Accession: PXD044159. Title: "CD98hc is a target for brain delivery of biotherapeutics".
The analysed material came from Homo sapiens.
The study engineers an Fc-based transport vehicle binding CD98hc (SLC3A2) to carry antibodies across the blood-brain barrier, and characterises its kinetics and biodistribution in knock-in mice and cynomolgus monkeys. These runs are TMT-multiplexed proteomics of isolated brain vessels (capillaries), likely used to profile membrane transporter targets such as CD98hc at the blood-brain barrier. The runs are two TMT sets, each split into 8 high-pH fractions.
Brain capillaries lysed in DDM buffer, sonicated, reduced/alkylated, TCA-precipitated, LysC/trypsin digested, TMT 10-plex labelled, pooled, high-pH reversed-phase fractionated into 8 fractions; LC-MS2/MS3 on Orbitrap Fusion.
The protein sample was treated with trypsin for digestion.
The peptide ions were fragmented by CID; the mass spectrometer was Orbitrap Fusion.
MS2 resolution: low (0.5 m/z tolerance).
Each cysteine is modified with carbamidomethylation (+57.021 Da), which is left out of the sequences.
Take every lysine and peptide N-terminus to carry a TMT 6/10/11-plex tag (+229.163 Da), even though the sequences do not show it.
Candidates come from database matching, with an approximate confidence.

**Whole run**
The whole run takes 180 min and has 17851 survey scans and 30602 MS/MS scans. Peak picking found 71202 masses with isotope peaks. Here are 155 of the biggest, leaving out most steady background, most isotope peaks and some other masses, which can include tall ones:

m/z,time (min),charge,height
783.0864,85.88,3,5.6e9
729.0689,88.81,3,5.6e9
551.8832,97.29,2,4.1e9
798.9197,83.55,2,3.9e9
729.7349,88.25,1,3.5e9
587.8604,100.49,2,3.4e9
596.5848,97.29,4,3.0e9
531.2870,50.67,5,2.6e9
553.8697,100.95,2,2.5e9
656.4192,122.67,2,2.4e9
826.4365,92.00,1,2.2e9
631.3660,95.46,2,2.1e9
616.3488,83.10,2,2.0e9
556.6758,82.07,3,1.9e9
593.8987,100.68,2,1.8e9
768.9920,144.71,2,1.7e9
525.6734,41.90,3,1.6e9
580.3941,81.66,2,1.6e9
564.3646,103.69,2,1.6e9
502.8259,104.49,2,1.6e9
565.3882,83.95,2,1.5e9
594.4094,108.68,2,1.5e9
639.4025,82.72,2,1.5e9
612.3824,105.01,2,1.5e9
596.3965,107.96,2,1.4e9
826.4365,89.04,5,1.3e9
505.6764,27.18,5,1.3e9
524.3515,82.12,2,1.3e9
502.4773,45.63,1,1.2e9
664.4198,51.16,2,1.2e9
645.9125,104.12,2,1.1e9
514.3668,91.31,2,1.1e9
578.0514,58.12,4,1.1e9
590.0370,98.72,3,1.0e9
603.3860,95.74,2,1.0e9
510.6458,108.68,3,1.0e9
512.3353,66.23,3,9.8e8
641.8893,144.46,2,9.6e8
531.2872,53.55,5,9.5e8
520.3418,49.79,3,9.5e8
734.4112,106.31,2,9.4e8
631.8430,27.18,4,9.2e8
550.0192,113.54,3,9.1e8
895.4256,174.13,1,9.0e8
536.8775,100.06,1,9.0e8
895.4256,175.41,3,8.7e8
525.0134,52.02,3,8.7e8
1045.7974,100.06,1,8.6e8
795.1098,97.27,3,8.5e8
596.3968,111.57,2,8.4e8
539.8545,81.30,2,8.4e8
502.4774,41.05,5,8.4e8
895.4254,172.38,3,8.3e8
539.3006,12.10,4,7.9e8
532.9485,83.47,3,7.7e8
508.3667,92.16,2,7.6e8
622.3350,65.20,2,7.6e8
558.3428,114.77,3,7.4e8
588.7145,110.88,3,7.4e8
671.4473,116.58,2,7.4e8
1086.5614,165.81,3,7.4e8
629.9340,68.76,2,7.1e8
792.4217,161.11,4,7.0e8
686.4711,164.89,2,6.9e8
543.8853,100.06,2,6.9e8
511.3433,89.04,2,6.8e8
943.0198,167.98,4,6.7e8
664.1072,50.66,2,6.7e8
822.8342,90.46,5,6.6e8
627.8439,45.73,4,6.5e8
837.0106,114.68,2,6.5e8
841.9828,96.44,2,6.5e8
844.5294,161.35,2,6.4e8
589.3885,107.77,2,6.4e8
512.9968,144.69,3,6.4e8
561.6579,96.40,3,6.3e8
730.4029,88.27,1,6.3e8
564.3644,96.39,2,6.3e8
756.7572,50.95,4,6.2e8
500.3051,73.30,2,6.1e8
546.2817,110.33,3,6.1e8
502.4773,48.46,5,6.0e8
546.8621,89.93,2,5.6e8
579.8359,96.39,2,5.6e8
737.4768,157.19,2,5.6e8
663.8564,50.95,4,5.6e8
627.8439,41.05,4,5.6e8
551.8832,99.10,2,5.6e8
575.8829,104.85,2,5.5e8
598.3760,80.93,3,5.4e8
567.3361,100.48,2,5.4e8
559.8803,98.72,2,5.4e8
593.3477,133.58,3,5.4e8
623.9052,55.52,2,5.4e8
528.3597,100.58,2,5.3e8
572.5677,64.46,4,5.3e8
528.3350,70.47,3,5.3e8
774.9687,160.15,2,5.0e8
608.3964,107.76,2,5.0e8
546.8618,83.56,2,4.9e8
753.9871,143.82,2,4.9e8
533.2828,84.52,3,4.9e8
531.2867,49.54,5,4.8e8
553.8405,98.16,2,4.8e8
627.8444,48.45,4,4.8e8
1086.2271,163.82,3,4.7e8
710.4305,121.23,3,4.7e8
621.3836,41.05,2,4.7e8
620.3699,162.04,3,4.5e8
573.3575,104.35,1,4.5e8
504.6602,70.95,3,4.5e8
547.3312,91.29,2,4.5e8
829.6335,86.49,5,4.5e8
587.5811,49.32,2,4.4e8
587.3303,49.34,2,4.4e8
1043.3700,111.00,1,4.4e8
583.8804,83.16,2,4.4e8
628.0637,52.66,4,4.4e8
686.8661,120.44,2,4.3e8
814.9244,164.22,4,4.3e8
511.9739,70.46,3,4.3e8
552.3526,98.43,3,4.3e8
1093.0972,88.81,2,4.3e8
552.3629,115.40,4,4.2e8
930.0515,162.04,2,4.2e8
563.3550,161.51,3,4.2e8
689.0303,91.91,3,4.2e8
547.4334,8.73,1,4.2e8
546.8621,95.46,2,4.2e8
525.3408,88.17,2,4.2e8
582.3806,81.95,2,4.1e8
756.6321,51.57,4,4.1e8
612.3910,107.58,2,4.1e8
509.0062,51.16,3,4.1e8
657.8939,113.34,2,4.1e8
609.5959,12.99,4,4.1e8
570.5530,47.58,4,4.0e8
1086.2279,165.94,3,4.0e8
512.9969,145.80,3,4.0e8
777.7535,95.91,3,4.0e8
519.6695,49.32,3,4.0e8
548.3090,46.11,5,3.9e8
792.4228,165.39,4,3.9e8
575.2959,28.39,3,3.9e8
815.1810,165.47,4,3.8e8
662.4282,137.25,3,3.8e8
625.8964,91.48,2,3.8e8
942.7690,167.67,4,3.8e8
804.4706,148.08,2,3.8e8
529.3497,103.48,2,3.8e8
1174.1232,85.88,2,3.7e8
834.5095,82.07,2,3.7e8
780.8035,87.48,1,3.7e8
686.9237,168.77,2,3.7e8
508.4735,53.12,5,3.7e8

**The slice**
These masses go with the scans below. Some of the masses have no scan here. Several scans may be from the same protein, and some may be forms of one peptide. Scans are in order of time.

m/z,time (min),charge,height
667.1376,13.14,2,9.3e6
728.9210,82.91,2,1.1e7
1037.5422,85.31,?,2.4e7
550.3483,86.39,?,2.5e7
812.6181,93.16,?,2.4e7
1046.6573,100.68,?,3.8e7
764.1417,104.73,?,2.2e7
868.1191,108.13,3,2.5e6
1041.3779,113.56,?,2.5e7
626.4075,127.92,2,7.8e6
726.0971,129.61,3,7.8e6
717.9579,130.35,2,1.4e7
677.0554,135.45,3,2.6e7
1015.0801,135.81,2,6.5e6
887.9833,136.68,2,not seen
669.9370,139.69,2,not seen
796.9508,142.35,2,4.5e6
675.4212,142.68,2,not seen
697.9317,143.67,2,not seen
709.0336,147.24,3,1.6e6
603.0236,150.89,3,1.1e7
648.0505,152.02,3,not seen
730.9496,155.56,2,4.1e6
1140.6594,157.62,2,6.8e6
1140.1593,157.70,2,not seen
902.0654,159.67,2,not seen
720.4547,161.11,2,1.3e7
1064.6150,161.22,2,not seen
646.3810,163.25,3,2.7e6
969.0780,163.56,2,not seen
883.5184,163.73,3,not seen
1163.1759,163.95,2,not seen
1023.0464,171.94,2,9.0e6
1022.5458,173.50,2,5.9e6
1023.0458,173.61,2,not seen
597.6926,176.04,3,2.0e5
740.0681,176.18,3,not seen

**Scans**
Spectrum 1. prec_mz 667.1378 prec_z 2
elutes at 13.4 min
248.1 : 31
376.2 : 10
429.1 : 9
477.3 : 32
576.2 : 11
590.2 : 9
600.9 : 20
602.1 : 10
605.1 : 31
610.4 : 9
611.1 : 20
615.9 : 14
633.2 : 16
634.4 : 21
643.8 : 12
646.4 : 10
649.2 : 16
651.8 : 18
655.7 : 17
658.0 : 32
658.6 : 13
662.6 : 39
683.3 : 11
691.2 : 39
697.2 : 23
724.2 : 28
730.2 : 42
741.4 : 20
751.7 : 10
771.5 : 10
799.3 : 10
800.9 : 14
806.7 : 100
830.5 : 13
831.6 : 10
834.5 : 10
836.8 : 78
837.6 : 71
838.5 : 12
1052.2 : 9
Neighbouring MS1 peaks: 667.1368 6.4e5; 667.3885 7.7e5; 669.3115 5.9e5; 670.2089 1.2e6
Peptide call: no peptide assigned

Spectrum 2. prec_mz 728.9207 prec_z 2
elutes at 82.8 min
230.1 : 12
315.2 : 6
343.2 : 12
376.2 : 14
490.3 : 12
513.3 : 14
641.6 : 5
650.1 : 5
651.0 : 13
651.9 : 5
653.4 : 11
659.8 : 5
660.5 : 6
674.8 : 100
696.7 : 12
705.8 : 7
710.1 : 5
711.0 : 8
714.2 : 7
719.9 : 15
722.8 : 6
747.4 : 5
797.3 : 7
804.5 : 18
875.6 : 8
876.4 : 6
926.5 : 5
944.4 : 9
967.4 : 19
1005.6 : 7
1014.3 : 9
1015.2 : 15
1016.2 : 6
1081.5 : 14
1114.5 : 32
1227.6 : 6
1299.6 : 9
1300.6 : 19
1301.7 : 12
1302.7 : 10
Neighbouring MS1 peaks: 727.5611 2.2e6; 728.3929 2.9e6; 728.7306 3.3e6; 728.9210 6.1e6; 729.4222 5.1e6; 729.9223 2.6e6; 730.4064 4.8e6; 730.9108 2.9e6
Peptide call: IFYGSFHK, probability 50%; LFYGSFHK, probability 50%
The I/L forms fit the peaks equally well.
From: Collagen alpha-1(XII) chain (COL12A1, Q99715) (or a close relative)
Peak labels, assuming the first: y1 at 376.2 | y2 at 513.3 | y3 at 660.5 | y4 at 747.4 | y5 at 804.5 | y6 at 967.4 | y7 at 1114.5 | b1 at 343.2 | b2 at 490.3 | b3 at 653.4 | b5 at 797.3 | b6 at 944.4 | b7 at 1081.5 | b6-H2O at 926.5 | a1 at 315.2 | precursor-H2O 2+ at 719.9

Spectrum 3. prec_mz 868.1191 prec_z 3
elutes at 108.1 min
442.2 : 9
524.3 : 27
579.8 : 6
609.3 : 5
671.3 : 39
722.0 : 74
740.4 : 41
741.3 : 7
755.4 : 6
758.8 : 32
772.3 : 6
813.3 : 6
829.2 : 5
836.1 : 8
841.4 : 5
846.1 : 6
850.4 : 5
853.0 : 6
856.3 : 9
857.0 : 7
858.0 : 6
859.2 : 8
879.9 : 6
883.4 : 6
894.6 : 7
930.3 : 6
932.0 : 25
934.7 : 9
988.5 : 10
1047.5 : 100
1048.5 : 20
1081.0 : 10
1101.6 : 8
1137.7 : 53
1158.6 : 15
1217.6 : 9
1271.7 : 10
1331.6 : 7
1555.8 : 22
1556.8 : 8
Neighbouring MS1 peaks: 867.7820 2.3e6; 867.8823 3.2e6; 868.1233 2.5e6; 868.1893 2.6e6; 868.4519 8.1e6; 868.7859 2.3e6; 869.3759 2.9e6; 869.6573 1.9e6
Peptide call: GPMGVP[+15.9949]GFLGINGIP[+15.9949]GHP[+15.9949]GQP[+15.9949]GPR, probability 35%
From: Collagen alpha-6(IV) chain (COL4A6, Q14031), if the peptide is right
Peak labels: y4 at 442.2 | y7 at 740.4 | y10 at 1047.5 | y10 2+ at 524.3 | y12 at 1217.6 | y13 at 1331.6 | b5 at 671.3 | b7 at 841.4 | b9 at 1101.6 | b10 2+ at 579.8 | b11 at 1271.7 | b13 2+ at 722.0 | b14 at 1555.8 | b17 2+ at 932.0 | b20 2+ at 1081.0 | b21 2+ at 1137.7 | b8 or b18 2+ at 988.5 | b10 or y23 2+ at 1158.6 | y7 isotope at 741.3 | y10 isotope at 1048.5 | b14 isotope at 1556.8

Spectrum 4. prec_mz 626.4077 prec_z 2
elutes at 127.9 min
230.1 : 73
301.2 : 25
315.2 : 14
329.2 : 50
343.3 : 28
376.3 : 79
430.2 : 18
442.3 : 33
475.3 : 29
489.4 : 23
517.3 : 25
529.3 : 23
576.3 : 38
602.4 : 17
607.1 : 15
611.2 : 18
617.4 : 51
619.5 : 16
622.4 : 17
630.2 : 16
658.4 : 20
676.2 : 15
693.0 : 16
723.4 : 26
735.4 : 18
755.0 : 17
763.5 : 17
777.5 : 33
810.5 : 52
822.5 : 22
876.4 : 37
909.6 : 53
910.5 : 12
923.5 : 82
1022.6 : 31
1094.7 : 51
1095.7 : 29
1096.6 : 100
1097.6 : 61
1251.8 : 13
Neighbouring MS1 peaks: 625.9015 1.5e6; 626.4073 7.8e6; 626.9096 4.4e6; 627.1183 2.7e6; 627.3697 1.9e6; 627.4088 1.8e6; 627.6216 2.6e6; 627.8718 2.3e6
Peptide call: VLSFSLK, probability 90%
From: 2'-5'-oligoadenylate synthase 2 (OAS2, P29728)
Peak labels: y1 at 376.3 | y2 at 489.4 | y3 at 576.3 | y4 at 723.4 | y5 at 810.5 | y6 at 923.5 | b1 at 329.2 | b2 at 442.3 | b3 at 529.3 | b5 at 763.5 | b6 at 876.4 | b4-H2O at 658.4 | a1 at 301.2 | a5 at 735.4 | precursor-H2O 2+ at 617.4

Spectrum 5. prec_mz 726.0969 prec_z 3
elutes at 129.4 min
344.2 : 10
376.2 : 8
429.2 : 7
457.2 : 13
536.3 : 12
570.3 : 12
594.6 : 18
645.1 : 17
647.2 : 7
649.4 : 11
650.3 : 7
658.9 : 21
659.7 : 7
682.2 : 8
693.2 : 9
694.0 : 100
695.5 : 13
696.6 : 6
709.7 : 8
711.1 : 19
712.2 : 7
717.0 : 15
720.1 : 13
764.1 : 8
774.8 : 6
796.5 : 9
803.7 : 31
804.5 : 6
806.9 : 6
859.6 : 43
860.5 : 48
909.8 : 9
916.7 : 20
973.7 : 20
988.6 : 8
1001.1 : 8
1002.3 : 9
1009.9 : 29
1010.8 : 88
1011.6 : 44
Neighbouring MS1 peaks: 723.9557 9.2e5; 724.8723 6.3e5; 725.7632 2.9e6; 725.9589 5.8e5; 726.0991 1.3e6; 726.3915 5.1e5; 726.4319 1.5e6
Peptide call: NILGGTVFREPIICK via the M+1 peak, probability 90%
From: Isocitrate dehydrogenase [NADP], mitochondrial (IDH2, P48735)
Peak labels: y1 at 376.2 | y2 at 536.3 | y3 at 649.4 | y5 at 859.6 | y6 at 988.6 | y11 2+ at 774.8 | y12 2+ at 803.7 | y14 2+ at 916.7 | b1 at 344.2 | b2 at 457.2 | b3 at 570.3 | b9 2+ at 594.6 | b10 2+ at 658.9 | b12 2+ at 764.1 | precursor-H2O 3+ at 720.1

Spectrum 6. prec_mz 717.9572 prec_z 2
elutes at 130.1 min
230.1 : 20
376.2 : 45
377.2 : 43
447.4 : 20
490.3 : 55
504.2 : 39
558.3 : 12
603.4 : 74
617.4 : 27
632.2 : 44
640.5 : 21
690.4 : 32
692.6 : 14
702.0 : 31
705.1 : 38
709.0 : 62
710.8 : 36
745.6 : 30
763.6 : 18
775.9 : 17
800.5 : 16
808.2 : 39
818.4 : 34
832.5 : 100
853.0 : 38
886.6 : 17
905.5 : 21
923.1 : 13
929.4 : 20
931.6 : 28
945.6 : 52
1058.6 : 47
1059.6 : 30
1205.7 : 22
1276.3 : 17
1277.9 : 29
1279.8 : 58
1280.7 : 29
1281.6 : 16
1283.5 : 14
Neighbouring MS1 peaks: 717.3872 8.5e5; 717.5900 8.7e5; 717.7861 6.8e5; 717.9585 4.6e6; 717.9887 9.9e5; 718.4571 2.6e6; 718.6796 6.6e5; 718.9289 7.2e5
Peptide call: FLLSQLQK, probability 99%
From: 2'-5'-oligoadenylate synthase 2 (OAS2, P29728)
Peak labels: y1 at 376.2 | y2 at 504.2 | y3 at 617.4 | y4 at 745.6 | y5 at 832.5 | y6 at 945.6 | y7 at 1058.6 | b2 at 490.3 | b3 at 603.4 | b4 at 690.4 | b5 at 818.4 | b6 at 931.6 | b5-H2O at 800.5 | precursor-H2O 2+ at 709.0

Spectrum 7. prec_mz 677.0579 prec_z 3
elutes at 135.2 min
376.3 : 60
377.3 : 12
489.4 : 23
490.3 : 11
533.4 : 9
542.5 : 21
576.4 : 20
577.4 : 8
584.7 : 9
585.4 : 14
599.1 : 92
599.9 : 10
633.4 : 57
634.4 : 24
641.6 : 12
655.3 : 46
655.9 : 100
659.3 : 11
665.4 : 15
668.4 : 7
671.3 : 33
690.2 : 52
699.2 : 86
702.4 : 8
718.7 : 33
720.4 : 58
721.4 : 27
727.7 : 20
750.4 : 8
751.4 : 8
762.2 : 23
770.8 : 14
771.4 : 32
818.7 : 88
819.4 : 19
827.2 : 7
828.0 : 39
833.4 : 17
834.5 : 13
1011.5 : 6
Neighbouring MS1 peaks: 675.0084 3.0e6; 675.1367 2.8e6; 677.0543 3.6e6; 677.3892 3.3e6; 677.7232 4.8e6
Peptide call: YVHYFSGLLSGSIK, probability 99%
From: Tensin-1 (TNS1, Q9HBL0)
Peak labels: y1 at 376.3 | y2 at 489.4 | y3 at 576.4 | y4 at 633.4 | y5 at 720.4 | y6 at 833.4 | y13 2+ at 819.4 | b7 2+ at 542.5 | b8 2+ at 599.1 | b9 2+ at 655.3 | b10 2+ at 699.2 | b11 2+ at 727.7 | b12 2+ at 770.8 | b13 2+ at 827.2 | y5-H2O at 702.4 | b7-H2O 2+ at 533.4 | precursor-H2O 3+ at 671.3 | y1 isotope at 377.3 | y3 isotope at 577.4 | y4 isotope at 634.4 | y5 isotope at 721.4

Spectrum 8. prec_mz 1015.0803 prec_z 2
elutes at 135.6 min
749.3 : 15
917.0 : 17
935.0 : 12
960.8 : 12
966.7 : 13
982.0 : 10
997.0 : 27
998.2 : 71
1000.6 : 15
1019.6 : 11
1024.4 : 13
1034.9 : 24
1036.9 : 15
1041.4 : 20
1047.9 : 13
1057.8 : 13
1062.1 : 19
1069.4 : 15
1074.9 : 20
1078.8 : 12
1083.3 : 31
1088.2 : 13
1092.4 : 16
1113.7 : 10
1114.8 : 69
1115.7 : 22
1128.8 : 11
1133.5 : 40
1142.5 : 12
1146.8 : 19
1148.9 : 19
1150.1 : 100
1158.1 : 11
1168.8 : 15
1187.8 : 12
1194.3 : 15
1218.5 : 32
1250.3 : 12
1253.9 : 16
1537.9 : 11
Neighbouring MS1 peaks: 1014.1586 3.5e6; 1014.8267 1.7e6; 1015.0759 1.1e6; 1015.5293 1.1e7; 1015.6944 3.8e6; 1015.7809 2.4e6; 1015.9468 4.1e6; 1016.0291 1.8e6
Peptide call: YVHYFSGLLSGSIK, probability 60%
From: Tensin-1 (TNS1, Q9HBL0), if the peptide is right
Peak labels: y12 at 1537.9 | b7 at 1083.3

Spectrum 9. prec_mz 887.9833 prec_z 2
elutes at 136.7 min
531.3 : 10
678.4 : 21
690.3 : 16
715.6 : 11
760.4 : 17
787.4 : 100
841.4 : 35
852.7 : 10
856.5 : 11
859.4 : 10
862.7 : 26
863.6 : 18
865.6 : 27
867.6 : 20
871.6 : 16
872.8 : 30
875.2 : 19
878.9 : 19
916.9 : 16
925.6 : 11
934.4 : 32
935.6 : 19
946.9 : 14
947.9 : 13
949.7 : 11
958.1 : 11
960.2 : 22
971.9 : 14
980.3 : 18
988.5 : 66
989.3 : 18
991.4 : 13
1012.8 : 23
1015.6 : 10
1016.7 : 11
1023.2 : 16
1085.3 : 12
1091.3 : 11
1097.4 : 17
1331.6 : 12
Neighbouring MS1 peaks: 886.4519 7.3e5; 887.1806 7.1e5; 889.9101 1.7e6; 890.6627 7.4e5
Peptide call: TLSFYFPPCGK, probability 99%
From: ATP-binding cassette sub-family F member 2 (ABCF2, Q9UG63)
Peak labels: y4 at 690.3 | y5 at 787.4 | y6 at 934.4 | y7 at 1097.4 | y9 at 1331.6 | b3 at 531.3 | b4 at 678.4 | b5 at 841.4 | b6 at 988.5 | precursor-H2O 2+ at 878.9 | b6 isotope at 989.3

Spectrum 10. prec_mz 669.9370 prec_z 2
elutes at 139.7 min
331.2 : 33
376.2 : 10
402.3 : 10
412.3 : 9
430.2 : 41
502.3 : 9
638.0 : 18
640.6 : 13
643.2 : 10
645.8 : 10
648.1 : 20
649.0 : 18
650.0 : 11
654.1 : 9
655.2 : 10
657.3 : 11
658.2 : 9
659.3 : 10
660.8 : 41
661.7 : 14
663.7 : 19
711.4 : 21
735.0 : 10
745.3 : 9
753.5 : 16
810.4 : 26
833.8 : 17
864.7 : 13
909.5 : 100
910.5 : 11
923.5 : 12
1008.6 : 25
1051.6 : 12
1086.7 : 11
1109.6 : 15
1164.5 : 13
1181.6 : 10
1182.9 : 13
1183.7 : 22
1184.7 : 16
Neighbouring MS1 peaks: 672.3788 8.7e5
Peptide call: TVPLAVLQLR, probability 99%
From: Receptor-type tyrosine-protein phosphatase beta (PTPRB, P23467)
Peak labels: y8 at 909.5 | y9 at 1008.6 | b1 at 331.2 | b2 at 430.2 | b5 at 711.4 | b6 at 810.4 | b7 at 923.5 | b8 at 1051.6 | b2-H2O at 412.3 | a2 at 402.3 | precursor-H2O 2+ at 660.8 | y8 isotope at 910.5

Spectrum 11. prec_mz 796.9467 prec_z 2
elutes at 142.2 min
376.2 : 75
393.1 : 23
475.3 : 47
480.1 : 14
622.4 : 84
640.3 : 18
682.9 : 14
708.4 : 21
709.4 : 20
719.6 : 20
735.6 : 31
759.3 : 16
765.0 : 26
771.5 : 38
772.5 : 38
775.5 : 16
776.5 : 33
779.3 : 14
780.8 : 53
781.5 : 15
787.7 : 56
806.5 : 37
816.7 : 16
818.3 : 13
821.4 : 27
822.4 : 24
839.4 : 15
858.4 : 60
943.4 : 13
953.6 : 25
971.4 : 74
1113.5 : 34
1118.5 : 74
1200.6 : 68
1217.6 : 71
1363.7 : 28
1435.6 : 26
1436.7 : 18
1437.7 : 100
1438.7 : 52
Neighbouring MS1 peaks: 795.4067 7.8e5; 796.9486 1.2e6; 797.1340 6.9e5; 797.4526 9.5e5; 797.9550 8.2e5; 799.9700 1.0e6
Peptide call: YSCFALFVK, probability 99%
From: DNA-dependent protein kinase catalytic subunit (PRKDC, P78527)
Peak labels: y1 at 376.2 | y2 at 475.3 | y3 at 622.4 | y4 at 735.6 | y5 at 806.5 | y6 at 953.6 | y7 at 1113.5 | y8 at 1200.6 | b1 at 393.1 | b2 at 480.1 | b3 at 640.3 | b5 at 858.4 | b6 at 971.4 | b7 at 1118.5 | b8 at 1217.6 | a4 at 759.3 | precursor-H2O 2+ at 787.7

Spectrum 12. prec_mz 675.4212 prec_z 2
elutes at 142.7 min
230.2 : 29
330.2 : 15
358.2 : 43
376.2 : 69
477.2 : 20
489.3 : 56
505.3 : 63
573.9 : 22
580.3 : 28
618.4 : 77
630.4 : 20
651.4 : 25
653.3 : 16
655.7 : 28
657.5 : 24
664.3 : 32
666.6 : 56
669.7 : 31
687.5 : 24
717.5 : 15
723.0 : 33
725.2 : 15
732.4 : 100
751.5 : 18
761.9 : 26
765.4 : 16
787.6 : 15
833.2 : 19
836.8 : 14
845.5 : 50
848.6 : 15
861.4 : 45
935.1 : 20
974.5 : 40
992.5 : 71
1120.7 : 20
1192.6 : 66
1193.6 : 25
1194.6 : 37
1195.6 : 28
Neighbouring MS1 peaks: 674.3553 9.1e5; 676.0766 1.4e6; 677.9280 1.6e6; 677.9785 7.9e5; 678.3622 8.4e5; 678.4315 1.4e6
Peptide call: QFLGWLK, probability 95%
From: Cytokine receptor-like factor 1 (CRLF1, O75462)
Peak labels: y1 at 376.2 | y2 at 489.3 | y4 at 732.4 | y5 at 845.5 | y6 at 992.5 | b1 at 358.2 | b2 at 505.3 | b3 at 618.4 | b5 at 861.4 | b6 at 974.5 | a1 at 330.2 | a2 at 477.2 | precursor-H2O 2+ at 666.6

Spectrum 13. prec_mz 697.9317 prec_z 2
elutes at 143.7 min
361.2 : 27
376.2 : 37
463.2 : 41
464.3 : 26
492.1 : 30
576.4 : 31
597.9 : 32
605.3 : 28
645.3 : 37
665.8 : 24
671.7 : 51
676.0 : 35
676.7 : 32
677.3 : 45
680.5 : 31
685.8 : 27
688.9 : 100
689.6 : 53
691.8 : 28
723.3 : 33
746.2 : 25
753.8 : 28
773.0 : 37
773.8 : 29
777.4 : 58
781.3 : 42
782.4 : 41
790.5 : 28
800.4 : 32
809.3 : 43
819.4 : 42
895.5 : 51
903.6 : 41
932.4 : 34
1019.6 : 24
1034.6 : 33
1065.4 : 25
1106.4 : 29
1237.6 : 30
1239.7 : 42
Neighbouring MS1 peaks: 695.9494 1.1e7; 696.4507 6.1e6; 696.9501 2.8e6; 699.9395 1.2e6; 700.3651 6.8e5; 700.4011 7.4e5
Peptide call: MMLTLISK, probability 99%
From: Sperm-associated antigen 1 (SPAG1, Q07617)
Peak labels: y1 at 376.2 | y2 at 463.2 | y3 at 576.4 | y5 at 790.5 | y6 at 903.6 | y7 at 1034.6 | b1 at 361.2 | b2 at 492.1 | b3 at 605.3 | b5 at 819.4 | b6 at 932.4 | b7 at 1019.6 | precursor-H2O 2+ at 688.9

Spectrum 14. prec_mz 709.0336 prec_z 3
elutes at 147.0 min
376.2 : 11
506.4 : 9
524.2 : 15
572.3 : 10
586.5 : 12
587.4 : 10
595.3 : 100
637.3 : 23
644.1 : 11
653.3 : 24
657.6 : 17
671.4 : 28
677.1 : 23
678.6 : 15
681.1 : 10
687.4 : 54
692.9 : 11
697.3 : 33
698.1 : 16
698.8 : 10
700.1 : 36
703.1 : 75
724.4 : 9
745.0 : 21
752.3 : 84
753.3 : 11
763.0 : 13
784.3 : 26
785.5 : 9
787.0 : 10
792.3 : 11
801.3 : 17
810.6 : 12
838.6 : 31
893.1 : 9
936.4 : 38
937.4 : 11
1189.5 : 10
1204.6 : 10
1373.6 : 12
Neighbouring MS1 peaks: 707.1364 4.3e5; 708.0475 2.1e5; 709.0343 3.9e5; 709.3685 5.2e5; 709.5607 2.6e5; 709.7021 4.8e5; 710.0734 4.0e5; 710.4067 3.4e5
Peptide call: FEFVPSPGNHFIWYR, probability 99%
From: Mitochondrial chaperone BCS1 (BCS1L, Q9Y276)
Peak labels: y3 at 524.2 | y4 at 637.3 | y5 at 784.3 | y9 at 1189.5 | y9 2+ at 595.3 | y11 at 1373.6 | y11 2+ at 687.4 | y13 2+ at 810.6 | b2 at 506.4 | b3 at 653.3 | b4 at 752.3 | b6 at 936.4 | b9 at 1204.6 | b10 2+ at 671.4 | b11 2+ at 745.0 | b12-H2O 2+ at 792.3 | a4 at 724.4 | b12 2+ or y13-H2O 2+ at 801.3 | precursor-H2O 3+ at 703.1 | b4 isotope at 753.3 | b6 isotope at 937.4

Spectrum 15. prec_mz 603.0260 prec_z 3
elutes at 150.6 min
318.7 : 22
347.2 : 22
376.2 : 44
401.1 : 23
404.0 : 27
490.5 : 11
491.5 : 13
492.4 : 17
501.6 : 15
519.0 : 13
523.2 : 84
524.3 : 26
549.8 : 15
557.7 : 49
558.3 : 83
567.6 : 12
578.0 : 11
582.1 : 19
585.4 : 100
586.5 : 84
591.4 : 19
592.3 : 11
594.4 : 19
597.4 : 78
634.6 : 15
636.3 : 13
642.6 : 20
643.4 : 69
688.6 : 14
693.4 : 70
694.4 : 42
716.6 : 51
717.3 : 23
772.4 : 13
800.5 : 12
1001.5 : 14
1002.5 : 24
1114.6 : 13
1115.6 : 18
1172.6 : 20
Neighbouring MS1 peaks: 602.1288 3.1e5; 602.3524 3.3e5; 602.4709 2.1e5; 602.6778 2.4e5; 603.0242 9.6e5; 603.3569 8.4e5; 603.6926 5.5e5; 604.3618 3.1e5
Peptide call: GWLTISNIGIM[+15.9949]K, probability 99%
From: Dynamin-3 (DNM3, Q9UQ16)
Peak labels: y1 at 376.2 | y2 at 523.2 | y3 at 636.3 | y3 2+ at 318.7 | y4 at 693.4 | y4 2+ at 347.2 | y5 2+ at 404.0 | b5 at 800.5 | b7 at 1001.5 | b7 2+ at 501.6 | b8 at 1114.6 | b8 2+ at 557.7 | b11 2+ at 716.6 | b7-H2O 2+ at 492.4 | a5 at 772.4 | precursor-H2O 3+ at 597.4 | y2 isotope at 524.3 | y4 isotope at 694.4

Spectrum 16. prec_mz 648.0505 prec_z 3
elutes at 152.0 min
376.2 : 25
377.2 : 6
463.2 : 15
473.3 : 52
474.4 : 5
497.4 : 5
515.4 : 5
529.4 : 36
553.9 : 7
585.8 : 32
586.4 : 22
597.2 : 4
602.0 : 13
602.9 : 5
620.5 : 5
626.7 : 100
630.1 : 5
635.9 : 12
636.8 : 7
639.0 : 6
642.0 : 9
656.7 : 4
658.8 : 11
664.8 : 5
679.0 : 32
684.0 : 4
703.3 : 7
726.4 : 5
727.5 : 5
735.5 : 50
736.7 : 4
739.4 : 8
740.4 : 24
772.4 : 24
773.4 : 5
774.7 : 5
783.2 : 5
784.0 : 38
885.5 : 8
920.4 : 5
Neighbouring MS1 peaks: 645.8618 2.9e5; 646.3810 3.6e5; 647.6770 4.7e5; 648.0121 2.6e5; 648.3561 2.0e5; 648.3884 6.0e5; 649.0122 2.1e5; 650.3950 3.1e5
Peptide call: M[+15.9949]PLYGLHLWLPK, probability 99%
From: NADH-ubiquinone oxidoreductase chain 4 (MT-ND4, P03905)
Peak labels: y1 at 376.2 | y2 at 473.3 | y3 at 586.4 | y4 at 772.4 | y5 at 885.5 | b6 at 920.4 | b7 2+ at 529.4 | b8 2+ at 585.8 | b9 2+ at 679.0 | b10 2+ at 735.5 | precursor-H2O 3+ at 642.0 | y2 isotope at 474.4 | y4 isotope at 773.4

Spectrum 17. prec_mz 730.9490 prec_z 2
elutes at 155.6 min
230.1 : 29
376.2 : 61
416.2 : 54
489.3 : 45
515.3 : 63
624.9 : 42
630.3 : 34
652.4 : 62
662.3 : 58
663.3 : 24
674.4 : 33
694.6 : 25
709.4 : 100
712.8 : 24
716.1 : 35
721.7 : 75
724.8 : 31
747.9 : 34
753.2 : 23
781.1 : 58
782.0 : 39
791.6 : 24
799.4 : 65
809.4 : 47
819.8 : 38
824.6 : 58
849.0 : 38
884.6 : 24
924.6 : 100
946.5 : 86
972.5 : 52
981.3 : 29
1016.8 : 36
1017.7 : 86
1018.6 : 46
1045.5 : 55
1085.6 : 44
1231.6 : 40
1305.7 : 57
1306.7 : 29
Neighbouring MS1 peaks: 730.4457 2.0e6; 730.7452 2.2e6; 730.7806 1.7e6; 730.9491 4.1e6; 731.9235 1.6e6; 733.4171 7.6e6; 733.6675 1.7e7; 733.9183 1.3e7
Peptide call: SVVFFYIK, probability 99%
From: E3 ubiquitin-protein ligase RNF123 (RNF123, Q5XPI4)
Peak labels: y1 at 376.2 | y2 at 489.3 | y3 at 652.4 | y4 at 799.4 | y5 at 946.5 | y6 at 1045.5 | b2 at 416.2 | b3 at 515.3 | b4 at 662.3 | b5 at 809.4 | b6 at 972.5 | b7 at 1085.6 | precursor-H2O 2+ at 721.7 | b4 isotope at 663.3

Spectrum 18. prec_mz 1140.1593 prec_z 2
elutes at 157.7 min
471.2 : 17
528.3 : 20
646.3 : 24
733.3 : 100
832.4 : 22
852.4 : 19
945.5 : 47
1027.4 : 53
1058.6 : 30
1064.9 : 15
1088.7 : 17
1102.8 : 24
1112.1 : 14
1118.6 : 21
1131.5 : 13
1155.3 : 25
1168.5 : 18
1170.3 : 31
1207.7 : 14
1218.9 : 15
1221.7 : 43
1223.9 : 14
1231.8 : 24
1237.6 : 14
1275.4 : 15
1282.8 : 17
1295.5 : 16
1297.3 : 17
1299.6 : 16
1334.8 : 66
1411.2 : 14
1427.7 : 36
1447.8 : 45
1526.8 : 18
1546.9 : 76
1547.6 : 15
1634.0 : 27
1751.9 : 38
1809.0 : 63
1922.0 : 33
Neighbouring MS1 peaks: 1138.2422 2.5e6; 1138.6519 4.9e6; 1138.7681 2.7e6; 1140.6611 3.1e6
Peptide call: QLGPQVQQIILVSPMGVSR, probability 99%
From: General vesicular transport factor p115 (USO1, O60763)
Peak labels: y6 at 646.3 | y7 at 733.3 | y8 at 832.4 | y9 at 945.5 | y10 at 1058.6 | y12 at 1299.6 | y13 at 1427.7 | y14 at 1526.8 | y16 at 1751.9 | y17 at 1809.0 | y18 at 1922.0 | b2 at 471.2 | b3 at 528.3 | b6 at 852.4 | b9 at 1221.7 | b10 at 1334.8 | b11 at 1447.8 | b12 at 1546.9 | b13 at 1634.0 | y12-NH3 at 1282.8 | precursor-H2O 2+ at 1131.5

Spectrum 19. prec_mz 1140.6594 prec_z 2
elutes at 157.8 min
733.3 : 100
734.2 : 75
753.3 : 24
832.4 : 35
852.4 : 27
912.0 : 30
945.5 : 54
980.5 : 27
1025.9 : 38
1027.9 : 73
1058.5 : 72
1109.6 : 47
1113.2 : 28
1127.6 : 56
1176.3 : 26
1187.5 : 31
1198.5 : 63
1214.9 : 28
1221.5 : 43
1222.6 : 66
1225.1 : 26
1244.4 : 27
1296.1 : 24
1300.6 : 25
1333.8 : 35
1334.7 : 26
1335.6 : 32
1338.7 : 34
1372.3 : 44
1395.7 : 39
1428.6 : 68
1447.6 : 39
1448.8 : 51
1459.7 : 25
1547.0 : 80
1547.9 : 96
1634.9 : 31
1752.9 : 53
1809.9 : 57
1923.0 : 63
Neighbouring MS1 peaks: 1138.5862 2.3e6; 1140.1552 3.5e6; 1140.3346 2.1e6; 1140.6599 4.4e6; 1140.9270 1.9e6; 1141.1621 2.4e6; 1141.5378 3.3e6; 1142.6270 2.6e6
Against scan 18, this peptide measures about 1.00 Da heavier. The peaks in common include scan 18's b6, y7, y8, y9 and y10.
Peptide call: QLGPQVQQ[+0.9840]IILVSPMGVSR, probability 98%
From: General vesicular transport factor p115 (USO1, O60763)
Peak labels: y7 at 733.3 | y8 at 832.4 | y9 at 945.5 | y10 at 1058.5 | y12 at 1300.6 | y13 at 1428.6 | y16 at 1752.9 | y17 at 1809.9 | y18 at 1923.0 | b5 at 753.3 | b6 at 852.4 | b7 at 980.5 | b8 at 1109.6 | b9 at 1222.6 | b10 at 1335.6 | b11 at 1448.8 | b12 at 1547.9 | b13 at 1634.9

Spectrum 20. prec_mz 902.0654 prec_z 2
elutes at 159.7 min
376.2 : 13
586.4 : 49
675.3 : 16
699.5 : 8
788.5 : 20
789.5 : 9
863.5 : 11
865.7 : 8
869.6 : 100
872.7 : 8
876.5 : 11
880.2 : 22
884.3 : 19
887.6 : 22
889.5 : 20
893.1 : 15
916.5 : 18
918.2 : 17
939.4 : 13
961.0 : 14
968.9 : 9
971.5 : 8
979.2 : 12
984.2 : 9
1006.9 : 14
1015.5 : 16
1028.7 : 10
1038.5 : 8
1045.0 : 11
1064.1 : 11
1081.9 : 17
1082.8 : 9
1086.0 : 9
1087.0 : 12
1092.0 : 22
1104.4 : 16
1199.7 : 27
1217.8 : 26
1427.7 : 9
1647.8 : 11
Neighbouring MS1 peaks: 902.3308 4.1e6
Peptide call: GLQFIQSTLPLK, probability 99%
From: Zinc finger CCCH domain-containing protein 7B (ZC3H7B, Q9UGR2)
Peak labels: y1 at 376.2 | y3 at 586.4 | y4 at 699.5 | y6 at 887.6 | y7 at 1015.5 | b4 at 675.3 | b5 at 788.5 | b6 at 916.5 | b8 at 1104.4 | b9 at 1217.8 | b11 at 1427.7 | y6-H2O at 869.6 | b9-H2O at 1199.7 | precursor-H2O 2+ at 893.1 | b5 isotope at 789.5

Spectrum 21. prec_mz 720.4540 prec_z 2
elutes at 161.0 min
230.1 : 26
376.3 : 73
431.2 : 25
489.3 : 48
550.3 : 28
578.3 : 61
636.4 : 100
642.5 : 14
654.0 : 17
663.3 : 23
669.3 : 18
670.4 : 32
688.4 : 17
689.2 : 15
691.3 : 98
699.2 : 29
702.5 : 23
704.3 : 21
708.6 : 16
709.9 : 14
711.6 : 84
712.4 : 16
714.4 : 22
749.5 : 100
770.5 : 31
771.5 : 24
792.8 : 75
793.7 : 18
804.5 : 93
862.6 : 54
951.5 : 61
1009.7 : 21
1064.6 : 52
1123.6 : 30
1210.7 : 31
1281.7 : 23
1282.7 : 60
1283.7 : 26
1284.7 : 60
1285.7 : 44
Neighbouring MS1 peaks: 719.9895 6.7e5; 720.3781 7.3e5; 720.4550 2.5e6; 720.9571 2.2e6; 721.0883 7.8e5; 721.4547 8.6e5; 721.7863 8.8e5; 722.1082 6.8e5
Peptide call: SNFIIFLK, probability 99%
From: P2Y purinoceptor 12 (P2RY12, Q9H244)
Peak labels: y1 at 376.3 | y2 at 489.3 | y3 at 636.4 | y4 at 749.5 | y5 at 862.6 | y6 at 1009.7 | y7 at 1123.6 | b2 at 431.2 | b3 at 578.3 | b4 at 691.3 | b5 at 804.5 | b6 at 951.5 | b7 at 1064.6 | a3 at 550.3 | a4 at 663.3 | precursor-H2O 2+ at 711.6

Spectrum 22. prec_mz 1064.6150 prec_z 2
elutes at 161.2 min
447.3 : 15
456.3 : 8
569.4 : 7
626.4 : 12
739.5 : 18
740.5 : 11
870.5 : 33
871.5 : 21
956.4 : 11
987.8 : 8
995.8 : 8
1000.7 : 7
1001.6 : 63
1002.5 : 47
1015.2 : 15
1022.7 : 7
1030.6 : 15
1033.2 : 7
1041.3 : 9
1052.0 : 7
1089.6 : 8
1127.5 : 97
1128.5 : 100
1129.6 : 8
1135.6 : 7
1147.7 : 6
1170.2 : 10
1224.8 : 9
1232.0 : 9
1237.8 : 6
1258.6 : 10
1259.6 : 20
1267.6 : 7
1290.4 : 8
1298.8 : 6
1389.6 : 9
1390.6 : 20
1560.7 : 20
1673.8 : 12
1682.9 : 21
Peptide call: LILGLMMPPAHYDAK, probability 90%
From: Annexin A6 (ANXA6, P08133)
Peak labels: y2 at 447.3 | y7 at 1030.6 | y8 at 1127.5 | y9 at 1258.6 | y10 at 1389.6 | b2 at 456.3 | b3 at 569.4 | b4 at 626.4 | b5 at 739.5 | b6 at 870.5 | b7 at 1001.6 | b5 isotope at 740.5 | b6 isotope at 871.5 | b7 isotope at 1002.5

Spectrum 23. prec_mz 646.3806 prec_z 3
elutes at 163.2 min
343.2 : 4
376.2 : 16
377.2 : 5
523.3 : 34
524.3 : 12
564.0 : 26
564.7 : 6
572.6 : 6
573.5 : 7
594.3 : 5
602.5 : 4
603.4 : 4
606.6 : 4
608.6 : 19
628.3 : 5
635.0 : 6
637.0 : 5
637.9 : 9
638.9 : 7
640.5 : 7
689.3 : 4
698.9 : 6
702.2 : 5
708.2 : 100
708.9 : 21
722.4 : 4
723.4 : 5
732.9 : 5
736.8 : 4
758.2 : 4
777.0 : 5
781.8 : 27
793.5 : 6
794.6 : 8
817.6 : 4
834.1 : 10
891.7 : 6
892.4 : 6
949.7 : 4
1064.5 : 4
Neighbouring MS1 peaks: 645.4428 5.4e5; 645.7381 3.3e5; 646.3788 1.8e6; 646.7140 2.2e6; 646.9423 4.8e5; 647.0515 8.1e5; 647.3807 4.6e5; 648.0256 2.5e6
Peptide call: MAQAVTLTVAQAFK, probability 90%
From: Low density lipoprotein receptor adapter protein 1 (LDLRAP1, Q5SW96)
Peak labels: y1 at 376.2 | y2 at 523.3 | y3 at 594.3 | y4 at 722.4 | y5 at 793.5 | y6 at 892.4 | y11 2+ at 689.3 | b10 2+ at 608.6 | b12 2+ at 708.2 | b13 2+ at 781.8 | b9-H2O 2+ at 564.0 | b12-H2O 2+ at 698.9 | y1 isotope at 377.2 | y2 isotope at 524.3

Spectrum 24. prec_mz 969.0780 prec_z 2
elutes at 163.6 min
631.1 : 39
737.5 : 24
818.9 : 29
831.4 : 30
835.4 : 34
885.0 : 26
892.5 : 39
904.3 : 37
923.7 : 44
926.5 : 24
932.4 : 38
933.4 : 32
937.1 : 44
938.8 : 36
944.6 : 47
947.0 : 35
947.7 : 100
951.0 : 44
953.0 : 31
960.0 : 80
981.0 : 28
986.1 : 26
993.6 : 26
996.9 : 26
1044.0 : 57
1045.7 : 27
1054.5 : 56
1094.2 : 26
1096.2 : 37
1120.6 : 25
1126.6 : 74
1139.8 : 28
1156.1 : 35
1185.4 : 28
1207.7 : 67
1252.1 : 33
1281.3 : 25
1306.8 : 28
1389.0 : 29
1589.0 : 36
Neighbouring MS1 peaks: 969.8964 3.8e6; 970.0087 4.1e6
Peptide call: MAQAVTLTVAQAFK, probability 90%
From: Low density lipoprotein receptor adapter protein 1 (LDLRAP1, Q5SW96)
Peak labels: y6 at 892.5 | y7 at 993.6 | y9 at 1207.7 | y10 at 1306.8 | b6 at 831.4 | b8 at 1045.7 | b7-H2O at 926.5 | b9-H2O at 1126.6 | precursor-H2O 2+ at 960.0

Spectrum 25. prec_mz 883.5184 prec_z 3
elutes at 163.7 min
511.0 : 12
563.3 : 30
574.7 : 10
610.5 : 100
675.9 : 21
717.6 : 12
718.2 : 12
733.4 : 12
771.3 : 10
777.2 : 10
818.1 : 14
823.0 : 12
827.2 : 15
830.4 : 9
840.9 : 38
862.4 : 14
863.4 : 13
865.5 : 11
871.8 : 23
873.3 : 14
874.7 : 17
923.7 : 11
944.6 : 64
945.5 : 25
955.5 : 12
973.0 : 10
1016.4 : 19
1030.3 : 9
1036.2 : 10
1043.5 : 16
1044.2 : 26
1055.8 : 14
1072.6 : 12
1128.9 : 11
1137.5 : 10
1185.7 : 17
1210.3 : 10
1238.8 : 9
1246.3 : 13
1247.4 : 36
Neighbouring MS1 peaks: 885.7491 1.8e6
Peptide call: YGLPVNFQAMLLQPNKK, probability 90%
From: V-type proton ATPase subunit C 1 (ATP6V1C1, P21283)
Peak labels: y2 at 733.4 | y4 at 944.6 | y5 at 1072.6 | y6 at 1185.7 | y14 2+ at 1043.5 | b3 at 563.3 | b6 at 873.3 | b8 2+ at 574.7 | b9 2+ at 610.5 | b10 2+ at 675.9 | b16 2+ at 1137.5

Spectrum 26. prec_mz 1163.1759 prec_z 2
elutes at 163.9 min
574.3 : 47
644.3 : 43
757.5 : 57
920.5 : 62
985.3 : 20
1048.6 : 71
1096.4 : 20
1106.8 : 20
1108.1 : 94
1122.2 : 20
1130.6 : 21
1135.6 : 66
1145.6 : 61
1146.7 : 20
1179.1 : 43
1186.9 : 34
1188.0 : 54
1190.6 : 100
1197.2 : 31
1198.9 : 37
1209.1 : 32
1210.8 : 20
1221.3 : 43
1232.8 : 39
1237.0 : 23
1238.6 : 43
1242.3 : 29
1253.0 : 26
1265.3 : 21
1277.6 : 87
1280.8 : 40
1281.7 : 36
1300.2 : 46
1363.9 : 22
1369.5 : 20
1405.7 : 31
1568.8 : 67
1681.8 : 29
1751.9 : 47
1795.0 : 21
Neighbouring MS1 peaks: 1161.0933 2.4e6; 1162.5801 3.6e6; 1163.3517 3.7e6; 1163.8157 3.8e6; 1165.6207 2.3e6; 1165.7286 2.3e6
Peptide call: STLLLYQSPTTGLFPTK, probability 99%
From: Phosphorylase b kinase regulatory subunit beta (PHKB, Q93100)
Peak labels: y3 at 574.3 | y9 at 1190.6 | y10 at 1277.6 | y11 at 1405.7 | y12 at 1568.8 | y13 at 1681.8 | y14 at 1795.0 | b4 at 644.3 | b5 at 757.5 | b6 at 920.5 | b7 at 1048.6 | b8 at 1135.6 | b9 at 1232.8 | b14 at 1751.9

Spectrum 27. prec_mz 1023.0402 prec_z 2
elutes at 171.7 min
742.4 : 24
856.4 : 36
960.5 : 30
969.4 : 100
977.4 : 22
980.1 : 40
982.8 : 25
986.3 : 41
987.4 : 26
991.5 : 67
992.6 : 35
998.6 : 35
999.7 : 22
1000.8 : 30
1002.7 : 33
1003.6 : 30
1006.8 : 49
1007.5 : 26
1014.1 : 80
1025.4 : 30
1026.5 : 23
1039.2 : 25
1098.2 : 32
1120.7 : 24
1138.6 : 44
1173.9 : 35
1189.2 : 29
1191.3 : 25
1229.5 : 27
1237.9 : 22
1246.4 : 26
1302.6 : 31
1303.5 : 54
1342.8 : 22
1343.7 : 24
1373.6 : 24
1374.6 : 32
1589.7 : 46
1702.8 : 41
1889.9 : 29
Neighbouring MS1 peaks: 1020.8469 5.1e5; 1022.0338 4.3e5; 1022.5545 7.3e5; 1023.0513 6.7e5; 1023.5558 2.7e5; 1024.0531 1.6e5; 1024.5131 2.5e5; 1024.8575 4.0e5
Peptide call: not identified

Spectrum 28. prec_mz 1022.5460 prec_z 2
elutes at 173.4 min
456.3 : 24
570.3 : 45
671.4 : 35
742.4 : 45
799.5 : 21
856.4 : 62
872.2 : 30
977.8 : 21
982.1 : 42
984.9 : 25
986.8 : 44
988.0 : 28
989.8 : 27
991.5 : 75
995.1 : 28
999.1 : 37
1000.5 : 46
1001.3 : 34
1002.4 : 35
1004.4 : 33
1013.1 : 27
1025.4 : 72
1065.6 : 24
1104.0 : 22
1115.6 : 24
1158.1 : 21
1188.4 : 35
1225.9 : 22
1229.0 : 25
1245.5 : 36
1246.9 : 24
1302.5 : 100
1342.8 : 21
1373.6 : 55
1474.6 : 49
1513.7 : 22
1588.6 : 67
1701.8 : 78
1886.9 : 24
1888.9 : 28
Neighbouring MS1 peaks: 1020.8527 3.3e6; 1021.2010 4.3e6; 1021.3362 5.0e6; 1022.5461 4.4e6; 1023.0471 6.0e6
Peptide call: LLNTAGGYPYSFWIGR, probability 99%
From: Contactin-associated protein 1 (CNTNAP1, P78357)
Peak labels: y8 at 1025.4 | y9 at 1188.4 | y10 at 1245.5 | y11 at 1302.5 | y12 at 1373.6 | y13 at 1474.6 | y14 at 1588.6 | y15 at 1701.8 | b2 at 456.3 | b3 at 570.3 | b4 at 671.4 | b5 at 742.4 | b6 at 799.5 | b7 at 856.4 | b12 at 1513.7

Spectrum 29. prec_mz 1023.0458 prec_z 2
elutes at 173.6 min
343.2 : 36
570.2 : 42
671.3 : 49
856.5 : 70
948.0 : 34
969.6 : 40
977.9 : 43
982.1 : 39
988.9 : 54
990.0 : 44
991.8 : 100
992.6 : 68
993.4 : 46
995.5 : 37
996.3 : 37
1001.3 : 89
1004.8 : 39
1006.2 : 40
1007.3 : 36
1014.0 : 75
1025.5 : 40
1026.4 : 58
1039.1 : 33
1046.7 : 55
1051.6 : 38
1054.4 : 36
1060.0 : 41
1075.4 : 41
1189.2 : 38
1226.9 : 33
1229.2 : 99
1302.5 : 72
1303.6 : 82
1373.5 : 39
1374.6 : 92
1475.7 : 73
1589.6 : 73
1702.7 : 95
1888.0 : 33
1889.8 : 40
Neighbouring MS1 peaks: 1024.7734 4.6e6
Peptide call: no reliable match

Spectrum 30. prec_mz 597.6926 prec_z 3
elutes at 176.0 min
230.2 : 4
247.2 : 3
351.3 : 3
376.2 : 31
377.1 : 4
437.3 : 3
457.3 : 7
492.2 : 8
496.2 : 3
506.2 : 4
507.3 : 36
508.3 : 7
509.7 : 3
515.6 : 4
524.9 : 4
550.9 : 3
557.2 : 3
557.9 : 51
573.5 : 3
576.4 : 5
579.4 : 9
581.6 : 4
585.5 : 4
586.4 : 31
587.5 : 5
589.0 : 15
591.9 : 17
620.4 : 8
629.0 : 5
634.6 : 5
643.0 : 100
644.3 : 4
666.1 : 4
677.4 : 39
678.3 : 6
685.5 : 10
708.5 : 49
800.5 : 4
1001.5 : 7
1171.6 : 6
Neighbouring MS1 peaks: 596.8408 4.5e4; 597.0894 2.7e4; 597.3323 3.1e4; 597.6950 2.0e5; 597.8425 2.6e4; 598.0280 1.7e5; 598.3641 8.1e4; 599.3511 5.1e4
Against scan 15, this peptide measures about 16.00 Da lighter. Shared peaks include that scan's b5, b7, b8 2+ and y1. Shifted by that mass, divided by the ion's charge: scan 15's b11 2+ to 708.5, y2 to 507.3, y3 to 620.4, y4 to 677.4.
Peptide call: GWLTISNIGIMK, probability 99%
From: Dynamin-3 (DNM3, Q9UQ16)
Peak labels: y1 at 376.2 | y2 at 507.3 | y3 at 620.4 | y4 at 677.4 | y7 2+ at 496.2 | b5 at 800.5 | b7 at 1001.5 | b8 2+ at 557.9 | b9 at 1171.6 | b10 2+ at 643.0 | b11 2+ at 708.5 | b7-H2O 2+ at 492.2 | b3 or b9 2+ at 586.4 | precursor-H2O 3+ at 591.9 | y1 isotope at 377.1 | y2 isotope at 508.3 | y4 isotope at 678.3

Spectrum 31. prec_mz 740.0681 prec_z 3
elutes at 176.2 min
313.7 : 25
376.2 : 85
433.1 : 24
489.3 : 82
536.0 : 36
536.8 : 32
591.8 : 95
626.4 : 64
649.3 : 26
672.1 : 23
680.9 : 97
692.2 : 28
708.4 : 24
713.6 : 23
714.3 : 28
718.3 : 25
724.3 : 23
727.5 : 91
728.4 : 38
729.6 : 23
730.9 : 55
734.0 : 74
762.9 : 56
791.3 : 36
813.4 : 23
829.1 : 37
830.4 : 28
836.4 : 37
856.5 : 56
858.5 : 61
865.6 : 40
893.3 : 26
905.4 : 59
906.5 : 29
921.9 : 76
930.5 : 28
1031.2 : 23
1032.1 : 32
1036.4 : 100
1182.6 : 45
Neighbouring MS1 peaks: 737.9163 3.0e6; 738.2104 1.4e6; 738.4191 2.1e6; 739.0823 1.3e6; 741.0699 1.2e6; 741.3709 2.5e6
Peptide call: EFWVNMPNLMTHLK, probability 99%
From: SH3-containing GRB2-like protein 3-interacting protein 1 (SGIP1, Q9BQI5)
Peak labels: y1 at 376.2 | y2 at 489.3 | y3 at 626.4 | y3 2+ at 313.7 | y4 at 727.5 | y5 at 858.5 | y8 at 1182.6 | y8 2+ at 591.8 | y10 2+ at 714.3 | y13 2+ at 930.5 | b3 at 692.2 | b4 at 791.3 | b5 at 905.4 | b6 at 1036.4 | b9 2+ at 680.9 | b12 2+ at 865.6 | b13 2+ at 921.9 | b9-H2O 2+ at 672.1 | precursor-H2O 3+ at 734.0 | y4 isotope at 728.4 | b5 isotope at 906.5

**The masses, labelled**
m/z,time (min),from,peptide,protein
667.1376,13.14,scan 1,unassigned,-
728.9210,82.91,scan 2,IFYGSFHK (I or L uncertain),COL12A1 (or a close relative)
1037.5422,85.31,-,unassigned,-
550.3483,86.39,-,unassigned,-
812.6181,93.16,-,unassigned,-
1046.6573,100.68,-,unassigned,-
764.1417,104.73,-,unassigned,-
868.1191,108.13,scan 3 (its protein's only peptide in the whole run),GPMGVP[+15.9949]GFLGINGIP[+15.9949]GHP[+15.9949]GQP[+15.9949]GPR (only a guess),"COL4A6, if the peptide is right (rests on one peptide)"
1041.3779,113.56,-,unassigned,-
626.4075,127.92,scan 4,VLSFSLK,OAS2
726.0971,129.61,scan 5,NILGGTVFREPIICK via the M+1 peak,IDH2
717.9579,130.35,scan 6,FLLSQLQK,OAS2
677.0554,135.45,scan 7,YVHYFSGLLSGSIK,TNS1
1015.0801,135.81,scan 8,YVHYFSGLLSGSIK (uncertain),"TNS1, if the peptide is right"
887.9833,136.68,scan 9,TLSFYFPPCGK,ABCF2
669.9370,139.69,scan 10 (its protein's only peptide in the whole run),TVPLAVLQLR,PTPRB (rests on one peptide)
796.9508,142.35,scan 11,YSCFALFVK,PRKDC
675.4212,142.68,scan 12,QFLGWLK,CRLF1
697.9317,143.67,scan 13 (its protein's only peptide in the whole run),MMLTLISK,SPAG1 (rests on one peptide)
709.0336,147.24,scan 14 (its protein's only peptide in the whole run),FEFVPSPGNHFIWYR,BCS1L (rests on one peptide)
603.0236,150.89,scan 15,GWLTISNIGIM[+15.9949]K,DNM3
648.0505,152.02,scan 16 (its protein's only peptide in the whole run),M[+15.9949]PLYGLHLWLPK,MT-ND4 (rests on one peptide)
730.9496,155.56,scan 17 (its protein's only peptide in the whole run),SVVFFYIK,RNF123 (rests on one peptide)
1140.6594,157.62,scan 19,QLGPQVQQ[+0.9840]IILVSPMGVSR,USO1
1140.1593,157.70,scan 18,QLGPQVQQIILVSPMGVSR,USO1
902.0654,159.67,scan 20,GLQFIQSTLPLK,ZC3H7B
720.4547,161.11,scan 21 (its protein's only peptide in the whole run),SNFIIFLK,P2RY12 (rests on one peptide)
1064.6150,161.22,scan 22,LILGLMMPPAHYDAK,ANXA6
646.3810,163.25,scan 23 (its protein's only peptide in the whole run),MAQAVTLTVAQAFK,LDLRAP1 (rests on one peptide)
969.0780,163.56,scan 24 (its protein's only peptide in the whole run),MAQAVTLTVAQAFK,LDLRAP1 (rests on one peptide)
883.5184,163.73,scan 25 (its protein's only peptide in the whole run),YGLPVNFQAMLLQPNKK,ATP6V1C1 (rests on one peptide)
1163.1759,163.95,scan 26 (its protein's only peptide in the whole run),STLLLYQSPTTGLFPTK,PHKB (rests on one peptide)
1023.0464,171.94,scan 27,unassigned,-
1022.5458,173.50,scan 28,LLNTAGGYPYSFWIGR,CNTNAP1
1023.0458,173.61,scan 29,unassigned,-
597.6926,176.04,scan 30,GWLTISNIGIMK,DNM3
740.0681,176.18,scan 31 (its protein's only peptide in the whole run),EFWVNMPNLMTHLK,SGIP1 (rests on one peptide)

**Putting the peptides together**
- Scans 4 and 6: 2 peptides of 2'-5'-oligoadenylate synthase 2 (OAS2, P29728). These scans cover residues 464-470 and 623-630 of its 719 residues.